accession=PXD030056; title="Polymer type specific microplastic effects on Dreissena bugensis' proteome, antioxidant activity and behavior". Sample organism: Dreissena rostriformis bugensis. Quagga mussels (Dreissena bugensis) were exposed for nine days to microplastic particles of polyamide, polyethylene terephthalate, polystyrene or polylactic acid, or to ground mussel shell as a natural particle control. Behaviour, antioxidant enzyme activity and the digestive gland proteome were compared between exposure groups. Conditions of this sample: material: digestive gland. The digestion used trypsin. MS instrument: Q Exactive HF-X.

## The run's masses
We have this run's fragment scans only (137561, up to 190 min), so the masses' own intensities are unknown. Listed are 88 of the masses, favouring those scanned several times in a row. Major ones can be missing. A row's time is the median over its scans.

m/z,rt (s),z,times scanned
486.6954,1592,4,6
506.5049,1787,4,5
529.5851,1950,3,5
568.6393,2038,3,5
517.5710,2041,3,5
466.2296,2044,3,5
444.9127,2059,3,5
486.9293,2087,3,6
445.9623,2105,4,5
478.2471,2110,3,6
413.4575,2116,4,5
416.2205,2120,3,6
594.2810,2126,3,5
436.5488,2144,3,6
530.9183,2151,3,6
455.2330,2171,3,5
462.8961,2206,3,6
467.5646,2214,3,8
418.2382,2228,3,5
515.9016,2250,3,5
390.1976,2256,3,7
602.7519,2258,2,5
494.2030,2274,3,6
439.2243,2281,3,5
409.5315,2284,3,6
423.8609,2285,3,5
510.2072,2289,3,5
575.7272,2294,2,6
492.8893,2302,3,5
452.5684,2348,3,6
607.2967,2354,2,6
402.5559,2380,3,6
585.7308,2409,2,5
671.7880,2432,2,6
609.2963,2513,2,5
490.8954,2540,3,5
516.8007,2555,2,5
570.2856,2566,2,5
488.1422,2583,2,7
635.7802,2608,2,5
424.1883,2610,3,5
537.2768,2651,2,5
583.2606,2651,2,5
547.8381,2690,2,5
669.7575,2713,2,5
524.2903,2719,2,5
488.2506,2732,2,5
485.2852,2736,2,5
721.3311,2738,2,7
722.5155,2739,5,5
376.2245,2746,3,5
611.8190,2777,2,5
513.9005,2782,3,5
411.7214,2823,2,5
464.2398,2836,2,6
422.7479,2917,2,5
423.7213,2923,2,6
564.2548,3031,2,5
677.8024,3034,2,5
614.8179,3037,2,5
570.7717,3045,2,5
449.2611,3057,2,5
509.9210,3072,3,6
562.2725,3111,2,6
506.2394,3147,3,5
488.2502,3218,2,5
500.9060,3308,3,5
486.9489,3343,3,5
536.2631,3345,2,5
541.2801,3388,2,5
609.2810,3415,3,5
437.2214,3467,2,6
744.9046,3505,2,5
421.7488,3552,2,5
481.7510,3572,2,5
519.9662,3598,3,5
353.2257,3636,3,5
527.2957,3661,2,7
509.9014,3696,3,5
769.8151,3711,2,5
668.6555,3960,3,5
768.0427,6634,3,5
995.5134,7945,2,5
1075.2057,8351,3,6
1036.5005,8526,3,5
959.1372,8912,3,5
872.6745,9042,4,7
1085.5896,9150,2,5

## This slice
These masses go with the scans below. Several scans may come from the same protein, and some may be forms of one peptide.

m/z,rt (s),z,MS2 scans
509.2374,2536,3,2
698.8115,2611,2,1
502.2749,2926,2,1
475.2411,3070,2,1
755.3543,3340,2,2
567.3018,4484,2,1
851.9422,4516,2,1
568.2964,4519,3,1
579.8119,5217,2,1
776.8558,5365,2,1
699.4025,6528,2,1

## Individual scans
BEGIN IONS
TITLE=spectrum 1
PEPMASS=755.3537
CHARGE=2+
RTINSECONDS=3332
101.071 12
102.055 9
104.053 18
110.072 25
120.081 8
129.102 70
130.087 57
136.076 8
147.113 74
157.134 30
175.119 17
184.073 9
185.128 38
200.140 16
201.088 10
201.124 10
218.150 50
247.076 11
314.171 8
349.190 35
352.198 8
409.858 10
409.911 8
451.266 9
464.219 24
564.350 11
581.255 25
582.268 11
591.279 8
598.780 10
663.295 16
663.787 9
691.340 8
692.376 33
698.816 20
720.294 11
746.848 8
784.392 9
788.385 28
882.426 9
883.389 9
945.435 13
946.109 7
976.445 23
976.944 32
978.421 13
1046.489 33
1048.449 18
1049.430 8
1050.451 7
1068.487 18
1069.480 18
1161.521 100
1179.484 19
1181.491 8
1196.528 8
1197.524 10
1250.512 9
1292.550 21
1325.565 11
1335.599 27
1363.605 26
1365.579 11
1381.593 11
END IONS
Fragment assignments: {"y(1) +K": 147.113, "y(2) +A": 218.150, "y(3) +M": 349.190, "y(4) +D": 464.219, "y(7) +RFD": 882.426, "y(9) +GE": 1068.487, "y(10) +Q": 1196.528, "y(10)++": 598.780, "y(11) +E": 1325.565, "y(11)++": 663.295, "y(12)++ +A": 698.816, "b(2) +LA": 185.128, "b(3) +E": 314.171, "b(7)": 784.392, "b(9) +FD": 1046.489, "b(10) +D": 1161.521, "b(10)++": 581.255, "b(11) +M": 1292.550, "b(12) +A": 1363.605, "y(1)-H2O": 129.102, "y(1)-NH3": 130.087, "y(2)-H2O": 200.140, "y(2)-NH3": 201.124, "y(9)-H2O": 1050.451, "a(2)": 157.134, "a(12)": 1335.599, "precursor-NH3++": 746.848, "AE internal": 201.088, "DM internal": 247.076, "Q immonium": 101.071, "E immonium": 102.055, "M immonium": 104.053, "F immonium": 120.081, "y(10) 13C": 1197.524}
Match: LAEQGERFDDMAK
Match probability: 99%

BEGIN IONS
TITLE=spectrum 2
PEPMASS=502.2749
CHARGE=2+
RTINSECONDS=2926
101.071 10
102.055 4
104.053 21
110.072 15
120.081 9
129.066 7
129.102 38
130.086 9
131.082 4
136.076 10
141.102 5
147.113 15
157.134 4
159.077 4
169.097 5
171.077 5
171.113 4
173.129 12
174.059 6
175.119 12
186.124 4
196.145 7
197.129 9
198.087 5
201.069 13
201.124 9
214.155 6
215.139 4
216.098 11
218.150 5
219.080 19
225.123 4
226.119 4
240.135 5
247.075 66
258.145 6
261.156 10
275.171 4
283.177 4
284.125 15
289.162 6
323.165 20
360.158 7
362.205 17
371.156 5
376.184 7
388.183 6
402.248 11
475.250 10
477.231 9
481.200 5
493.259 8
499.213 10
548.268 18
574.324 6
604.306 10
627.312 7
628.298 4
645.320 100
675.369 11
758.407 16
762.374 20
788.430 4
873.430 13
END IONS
Fragment assignments: {"y(1) +K": 147.113, "y(2) +N": 261.156, "y(3) +D": 376.184, "y(4) +V": 475.250, "y(5) +V": 574.324, "y(6) +T": 675.369, "b(2) +GA": 129.066, "b(3) +S": 216.098, "y(1)-H2O": 129.102, "y(1)-NH3": 130.086, "b(3)-H2O": 198.087, "a(2)": 101.071}
Match: GASLTVVDNK
Match probability: 90%

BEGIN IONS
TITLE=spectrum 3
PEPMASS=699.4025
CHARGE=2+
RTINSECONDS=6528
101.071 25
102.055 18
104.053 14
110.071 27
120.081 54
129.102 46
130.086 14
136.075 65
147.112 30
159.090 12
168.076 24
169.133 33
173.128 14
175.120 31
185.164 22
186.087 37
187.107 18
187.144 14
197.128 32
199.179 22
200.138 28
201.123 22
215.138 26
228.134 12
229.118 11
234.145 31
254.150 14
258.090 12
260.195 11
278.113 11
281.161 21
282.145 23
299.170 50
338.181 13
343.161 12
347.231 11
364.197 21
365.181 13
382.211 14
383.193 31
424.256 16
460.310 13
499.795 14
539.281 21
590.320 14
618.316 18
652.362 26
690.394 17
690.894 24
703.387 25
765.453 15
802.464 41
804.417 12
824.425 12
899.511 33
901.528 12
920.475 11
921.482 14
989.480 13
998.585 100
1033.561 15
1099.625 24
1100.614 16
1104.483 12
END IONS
Fragment assignments: {"y(1) +K": 147.112, "y(2) +S": 234.145, "y(3) +I": 347.231, "y(4) +L": 460.310, "y(6) +QD": 703.387, "y(7) +V": 802.464, "y(8) +V": 901.528, "y(9) +P": 998.585, "y(9)++": 499.795, "y(10) +T": 1099.625, "b(2) +QG": 186.087, "b(3) +L": 299.170, "y(1)-H2O": 129.102, "y(1)-NH3": 130.086, "b(2)-H2O": 168.076, "b(3)-H2O": 281.161, "b(3)-NH3": 282.145, "b(4)-H2O": 382.211, "b(4)-NH3": 383.193, "b(9)-H2O": 920.475, "b(10)-H2O": 1033.561, "a(1)": 101.071, "precursor-H2O++": 690.394, "precursor-NH3++": 690.894, "PV-CO internal": 169.133, "IS-CO internal": 173.128, "LT-CO internal": 187.144, "PV internal": 197.128, "VQ-CO internal": 200.138, "IS internal": 201.123, "LT internal": 215.138, "VQ internal": 228.134, "DL internal": 229.118, "VQD internal": 343.161, "PVVQ internal": 424.256, "PVVQD internal": 539.281, "PVVQDL internal": 652.362}
Match: QGLTPVVQDLISK
Match probability: 99%

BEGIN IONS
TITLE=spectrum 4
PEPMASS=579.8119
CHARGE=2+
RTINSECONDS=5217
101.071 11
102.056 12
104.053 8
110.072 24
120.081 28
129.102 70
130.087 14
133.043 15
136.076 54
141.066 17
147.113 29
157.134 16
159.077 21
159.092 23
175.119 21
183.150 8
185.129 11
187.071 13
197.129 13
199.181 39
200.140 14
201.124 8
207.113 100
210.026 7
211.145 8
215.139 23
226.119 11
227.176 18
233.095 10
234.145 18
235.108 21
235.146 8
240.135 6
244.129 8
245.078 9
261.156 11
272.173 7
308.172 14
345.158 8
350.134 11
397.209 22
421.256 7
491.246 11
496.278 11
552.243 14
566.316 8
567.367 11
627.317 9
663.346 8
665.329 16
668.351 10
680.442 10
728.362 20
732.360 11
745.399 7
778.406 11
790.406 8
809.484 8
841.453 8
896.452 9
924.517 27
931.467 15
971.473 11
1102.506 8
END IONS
Fragment assignments: {"y(1) +K": 147.113, "y(5)": 567.367, "y(6) +L": 680.442, "y(7) +E": 809.484, "y(8) +D": 924.517, "b(2) +SF": 235.108, "b(3) +D": 350.134, "y(1)-H2O": 129.102, "y(1)-NH3": 130.087, "a(2)": 207.113, "LGH internal": 308.172, "LGHL internal": 421.256, "E immonium": 102.056, "H immonium": 110.072, "F immonium": 120.081}
Match: SFDELGHLIK
Match probability: 99%

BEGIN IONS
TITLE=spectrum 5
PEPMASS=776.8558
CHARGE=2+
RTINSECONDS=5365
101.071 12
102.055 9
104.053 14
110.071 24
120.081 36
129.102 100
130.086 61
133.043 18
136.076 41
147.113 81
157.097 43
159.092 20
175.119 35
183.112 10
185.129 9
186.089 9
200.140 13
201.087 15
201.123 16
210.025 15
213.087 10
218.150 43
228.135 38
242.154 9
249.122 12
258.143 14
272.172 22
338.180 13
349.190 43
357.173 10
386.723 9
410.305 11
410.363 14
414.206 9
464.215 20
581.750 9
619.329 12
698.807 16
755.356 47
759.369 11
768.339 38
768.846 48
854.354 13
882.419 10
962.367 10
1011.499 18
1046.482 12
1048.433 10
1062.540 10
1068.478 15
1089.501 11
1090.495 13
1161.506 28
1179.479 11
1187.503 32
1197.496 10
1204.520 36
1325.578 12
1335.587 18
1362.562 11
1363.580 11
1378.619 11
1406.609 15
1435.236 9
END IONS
Compared with scan 1, this peptide measures about 43.00 Da heavier. Shared peaks include scan 1's y(1), y(2), y(3), y(4), y(7), y(9), y(11) and y(12)++. Shifted by that mass: scan 1's b(2) to 228.135, b(3) to 357.173, b(9) to 1089.501, b(10) to 1204.520, b(12) to 1406.609.
Fragment assignments: {"y(1) +K": 147.113, "y(2) +A": 218.150, "y(3) +M": 349.190, "y(4) +D": 464.215, "y(7) +RFD": 882.419, "y(9) +GE": 1068.478, "y(11) +EQ": 1325.578, "y(12)++ +A": 698.807, "b(1) +(+43.01)-L": 157.097, "b(2) +A": 228.135, "b(3) +E": 357.173, "b(7)++": 414.206, "b(9) +FD": 1089.501, "b(10) +D": 1204.520, "b(11) +M": 1335.587, "b(12) +A": 1406.609, "y(1)-NH3": 130.086, "y(2)-NH3": 201.123, "y(12)-H2O": 1378.619, "b(10)-NH3": 1187.503, "a(1)": 129.102, "a(2)": 200.140, "precursor-NH3++": 768.339, "QG internal": 186.089, "AE internal": 201.087, "Q immonium": 101.071, "E immonium": 102.055, "M immonium": 104.053, "F immonium": 120.081, "precursor-NH3++ 13C": 768.846, "b(9) 13C": 1090.495}
Match: (+43.01)-LAEQGERFDDMAK
Match probability: 85%

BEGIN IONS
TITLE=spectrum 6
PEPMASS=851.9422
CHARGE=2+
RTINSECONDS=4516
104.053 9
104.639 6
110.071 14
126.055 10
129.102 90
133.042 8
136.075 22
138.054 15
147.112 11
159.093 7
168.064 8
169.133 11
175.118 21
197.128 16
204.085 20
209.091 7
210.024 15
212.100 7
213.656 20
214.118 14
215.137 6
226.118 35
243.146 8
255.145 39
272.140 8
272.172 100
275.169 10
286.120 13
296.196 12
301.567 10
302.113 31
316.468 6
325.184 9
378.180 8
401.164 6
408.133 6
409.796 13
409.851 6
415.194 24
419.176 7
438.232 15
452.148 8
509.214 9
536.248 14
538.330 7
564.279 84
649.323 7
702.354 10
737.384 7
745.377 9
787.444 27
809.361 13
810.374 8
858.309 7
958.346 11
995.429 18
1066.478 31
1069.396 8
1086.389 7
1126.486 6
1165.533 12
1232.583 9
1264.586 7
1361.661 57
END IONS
Fragment assignments: {"y(1) +K": 147.112, "y(3) +C(+57.02)A": 378.180, "y(5) +GT": 536.248, "y(6) +I": 649.323, "y(7) +C(+57.02)": 809.361, "y(8) +W": 995.429, "y(9) +A": 1066.478, "y(10) +V": 1165.533, "y(12) +PV": 1361.661, "y(13)++ +K": 745.377, "b(2) +VN": 214.118, "b(5) +KPV": 538.330, "y(1)-H2O": 129.102, "b(3)-NH3": 325.184, "C(cam) immonium": 133.042, "W immonium": 159.093}
Match: VNKPVVAWC(+57.02)IGTC(+57.02)AK
Match probability: 99%

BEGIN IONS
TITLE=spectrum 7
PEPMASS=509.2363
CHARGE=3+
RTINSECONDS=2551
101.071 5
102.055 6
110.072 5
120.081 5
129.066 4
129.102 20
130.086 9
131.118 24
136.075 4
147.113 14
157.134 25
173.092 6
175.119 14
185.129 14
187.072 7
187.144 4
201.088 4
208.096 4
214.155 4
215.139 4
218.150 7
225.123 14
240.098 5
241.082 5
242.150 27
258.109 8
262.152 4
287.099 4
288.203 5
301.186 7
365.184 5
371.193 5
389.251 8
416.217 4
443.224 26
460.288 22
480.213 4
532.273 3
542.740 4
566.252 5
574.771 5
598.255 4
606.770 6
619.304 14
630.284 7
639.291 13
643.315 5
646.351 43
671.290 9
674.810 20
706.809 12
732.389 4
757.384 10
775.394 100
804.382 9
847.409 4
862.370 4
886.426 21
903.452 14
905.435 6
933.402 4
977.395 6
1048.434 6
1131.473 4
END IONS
Relative to scan 1, this peptide measures about 15.99 Da heavier. Recurring here: scan 1's b(2), y(1) and y(2). Shifted by that mass, divided by the ion's charge: scan 1's y(3) to 365.184, y(4) to 480.213, y(10)++ to 606.770, y(11)++ to 671.290, y(12)++ to 706.809.
Fragment assignments: {"y(1) +K": 147.113, "y(2) +A": 218.150, "y(3) +M(+15.99)": 365.184, "y(4) +D": 480.213, "y(9)++": 542.740, "y(10)++ +Q": 606.770, "y(11)++ +E": 671.290, "y(12)++ +A": 706.809, "b(2) +LA": 185.129, "y(1)-H2O": 129.102, "y(1)-NH3": 130.086, "y(3)-CH4SO": 301.186, "y(4)-CH4SO": 416.217, "y(10)-CH4SO++": 574.771, "y(10)-NH3++": 598.255, "y(11)-CH4SO++": 639.291, "y(12)-CH4SO++": 674.810, "a(2)": 157.134, "Q immonium": 101.071, "E immonium": 102.055, "F immonium": 120.081}
Match: LAEQGERFDDM(+15.99)AK
Match probability: 99%
Likely also present: IQEGEATLR, 2+, precursor 508.77. Ions: y(1) 175.119, b(2) 242.150, y(2) 288.203, b(3) 371.193, y(3) 389.251, y(4) 460.288, y(6) 646.351, y(7) 775.394, y(8) 903.452

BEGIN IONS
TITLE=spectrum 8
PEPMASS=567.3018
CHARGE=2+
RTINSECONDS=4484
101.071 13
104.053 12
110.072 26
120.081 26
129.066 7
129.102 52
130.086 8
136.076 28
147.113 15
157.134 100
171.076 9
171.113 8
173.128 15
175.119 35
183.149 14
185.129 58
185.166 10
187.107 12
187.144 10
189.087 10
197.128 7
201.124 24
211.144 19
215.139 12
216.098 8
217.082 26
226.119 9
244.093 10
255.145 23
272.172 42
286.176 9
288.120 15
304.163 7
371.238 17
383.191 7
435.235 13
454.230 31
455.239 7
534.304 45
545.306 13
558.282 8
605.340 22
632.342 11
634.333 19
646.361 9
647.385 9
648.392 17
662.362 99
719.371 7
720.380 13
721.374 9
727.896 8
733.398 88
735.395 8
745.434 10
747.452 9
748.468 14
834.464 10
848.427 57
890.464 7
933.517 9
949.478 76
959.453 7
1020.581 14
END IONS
Fragment assignments: {"y(1) +R": 175.119, "y(2) +P": 272.172, "y(3) +V": 371.238, "y(4) +Y": 534.304, "y(5) +A": 605.340, "y(6) +G": 662.362, "y(7) +A": 733.398, "y(8) +D": 848.427, "y(9) +T": 949.478, "b(2) +AL": 185.129, "b(3) +T": 286.176, "y(2)-NH3": 255.145, "b(4)-H2O": 383.191, "b(5)-H2O": 454.230, "a(2)": 157.134, "AG-CO internal": 101.071, "AG internal": 129.066, "LT-CO internal": 187.144, "TD-CO internal": 189.087, "VP internal": 197.128, "LT internal": 215.139, "TD internal": 217.082, "DAG internal": 244.093, "TDA internal": 288.120, "Y immonium": 136.076}
Match: ALTDAGAYVPR
Match probability: 99%

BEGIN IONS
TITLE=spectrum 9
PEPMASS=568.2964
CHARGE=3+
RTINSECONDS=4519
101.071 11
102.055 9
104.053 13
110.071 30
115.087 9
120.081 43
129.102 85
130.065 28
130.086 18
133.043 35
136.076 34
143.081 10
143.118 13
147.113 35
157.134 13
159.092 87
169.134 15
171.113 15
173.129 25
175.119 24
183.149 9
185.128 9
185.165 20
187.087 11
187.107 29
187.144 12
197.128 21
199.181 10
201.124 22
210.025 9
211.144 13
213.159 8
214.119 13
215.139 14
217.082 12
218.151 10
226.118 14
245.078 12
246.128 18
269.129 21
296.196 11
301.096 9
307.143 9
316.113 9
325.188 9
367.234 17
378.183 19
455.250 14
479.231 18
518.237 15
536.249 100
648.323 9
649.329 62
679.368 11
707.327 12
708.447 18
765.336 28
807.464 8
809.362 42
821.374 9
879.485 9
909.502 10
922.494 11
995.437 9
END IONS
Same neutral mass as scan 6, in a different charge state and at about the same time. The peaks in common include scan 6's b(2), y(1), y(3), y(5), y(6), y(7) and y(8).
Fragment assignments: {"y(1) +K": 147.113, "y(2) +A": 218.151, "y(3) +C(+57.02)": 378.183, "y(4) +T": 479.231, "y(5) +G": 536.249, "y(6) +I": 649.329, "y(7) +C(+57.02)": 809.362, "y(8) +W": 995.437, "b(2) +VN": 214.119, "b(7)": 708.447, "y(1)-H2O": 129.102, "y(1)-NH3": 130.086, "y(2)-NH3": 201.124, "y(5)-H2O": 518.237, "b(3)-NH3": 325.188, "PVV internal": 296.196, "PVVA internal": 367.234, "C(cam) immonium": 133.043, "W immonium": 159.092}
Match: VNKPVVAWC(+57.02)IGTC(+57.02)AK
Match probability: 99%

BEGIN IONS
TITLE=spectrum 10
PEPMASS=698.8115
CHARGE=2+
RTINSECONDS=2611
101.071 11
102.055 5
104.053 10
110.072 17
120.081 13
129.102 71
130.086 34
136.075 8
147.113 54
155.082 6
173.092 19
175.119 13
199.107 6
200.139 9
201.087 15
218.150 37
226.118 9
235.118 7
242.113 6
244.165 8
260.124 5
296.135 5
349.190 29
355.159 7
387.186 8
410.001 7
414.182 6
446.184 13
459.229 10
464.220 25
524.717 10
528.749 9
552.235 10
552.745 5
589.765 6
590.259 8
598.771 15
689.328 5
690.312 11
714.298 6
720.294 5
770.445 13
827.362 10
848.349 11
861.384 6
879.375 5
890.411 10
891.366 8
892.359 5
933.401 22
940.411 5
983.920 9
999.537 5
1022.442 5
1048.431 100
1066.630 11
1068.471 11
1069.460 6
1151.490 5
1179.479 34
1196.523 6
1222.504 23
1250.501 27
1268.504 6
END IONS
Compared with scan 1, the neutral mass is about 113.08 Da lighter. Shared peaks include scan 1's y(1), y(2), y(3), y(4), y(9), y(10) and y(10)++. Moved by the same mass, divided by the ion's charge: scan 1's b(3) to 201.087 (b(2) here), b(9) to 933.401 (b(8) here), b(10) to 1048.431 (b(9) here), b(10)++ to 524.717 (b(9)++ here), b(11) to 1179.479 (b(10) here).
Fragment assignments: {"y(1) +K": 147.113, "y(2) +A": 218.150, "y(3) +M": 349.190, "y(4) +D": 464.220, "y(9)": 1068.471, "y(10) +Q": 1196.523, "y(10)++": 598.771, "b(2) +AE": 201.087, "b(8)": 933.401, "b(9) +D": 1048.431, "b(9)++": 524.717, "b(10) +M": 1179.479, "b(11) +A": 1250.501, "y(1)-H2O": 129.102, "y(1)-NH3": 130.086, "y(2)-H2O": 200.139, "y(10)-H2O++": 589.765, "y(10)-NH3++": 590.259, "a(2)": 173.092, "precursor-NH3++": 690.312, "Q immonium": 101.071, "E immonium": 102.055, "M immonium": 104.053, "F immonium": 120.081}
Match: AEQGERFDDMAK
Match probability: 99%

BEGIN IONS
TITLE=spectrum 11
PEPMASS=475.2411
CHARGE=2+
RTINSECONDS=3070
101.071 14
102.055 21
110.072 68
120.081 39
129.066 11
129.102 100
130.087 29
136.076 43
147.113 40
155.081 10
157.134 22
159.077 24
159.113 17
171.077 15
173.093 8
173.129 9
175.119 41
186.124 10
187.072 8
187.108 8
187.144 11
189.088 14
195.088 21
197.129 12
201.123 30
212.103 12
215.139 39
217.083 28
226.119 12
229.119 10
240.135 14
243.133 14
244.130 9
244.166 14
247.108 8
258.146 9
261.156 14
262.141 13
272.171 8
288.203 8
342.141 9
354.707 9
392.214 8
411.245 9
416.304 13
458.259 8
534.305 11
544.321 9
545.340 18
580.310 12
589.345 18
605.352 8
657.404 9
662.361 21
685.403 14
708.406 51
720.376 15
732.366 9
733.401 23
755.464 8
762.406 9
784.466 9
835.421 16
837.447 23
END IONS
Against scan 8, the neutral mass is about 184.12 Da lighter. Recurring here: that scan's y(1), y(2), y(4), y(6) and y(7).
Fragment assignments: {"y(1) +R": 175.119, "y(2) +P": 272.171, "y(4) +YV": 534.305, "y(6) +GA": 662.361, "y(7) +A": 733.401, "b(2) +TD": 217.083, "a(2)": 189.088, "Y immonium": 136.076}
Match: TDAGAYVPR
Match probability: 75%
Alternatives: TDALNM(+15.99)IR (15%)
Another sequence also explains some of the peaks.

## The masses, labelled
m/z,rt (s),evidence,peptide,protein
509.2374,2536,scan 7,LAEQGERFDDM(+15.99)AK,14-3-3 domain-containing protein (A0A9D4IB75)
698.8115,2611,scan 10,AEQGERFDDMAK,14-3-3 domain-containing protein (A0A9D4IB75)
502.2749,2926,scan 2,GASLTVVDNK,Uncharacterized protein (A0A9D4HIN9)
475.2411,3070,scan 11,TDAGAYVPR (uncertain),"ATP citrate synthase (A0A9D3XZ28), if the peptide is right"
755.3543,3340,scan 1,LAEQGERFDDMAK,14-3-3 domain-containing protein (A0A9D4IB75)
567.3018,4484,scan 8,ALTDAGAYVPR,ATP citrate synthase (A0A9D3XZ28)
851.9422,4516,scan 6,VNKPVVAWC(+57.02)IGTC(+57.02)AK,ATP citrate synthase (A0A9D3XZ28)
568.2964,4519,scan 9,VNKPVVAWC(+57.02)IGTC(+57.02)AK,ATP citrate synthase (A0A9D3XZ28)
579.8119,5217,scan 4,SFDELGHLIK,ATP citrate synthase (A0A9D3XZ28)
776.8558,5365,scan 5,(+43.01)-LAEQGERFDDMAK,14-3-3 domain-containing protein (A0A9D4IB75)
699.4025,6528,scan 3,QGLTPVVQDLISK,Uncharacterized protein (A0A9D4HIN9)

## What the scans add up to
- Scans 1, 5, 7 and 10: 2 peptides of 14-3-3 domain-containing protein (DPMN_189858, A0A9D4IB75, Dreissena polymorpha). These scans cover residues 13-25 of its 248 residues.
- Scans 2 and 3: 2 peptides of Uncharacterized protein (DPMN_063522, A0A9D4HIN9, Dreissena polymorpha). These scans cover residues 191-213 of its 272 residues.
- Scans 4, 6, 8 and 9: 3 peptides of ATP citrate synthase (DPMN_191345, A0A9D3XZ28, Dreissena polymorpha). These scans cover residues 69-83 and 111-131 of its 253 residues. Scan 11 may belong here too.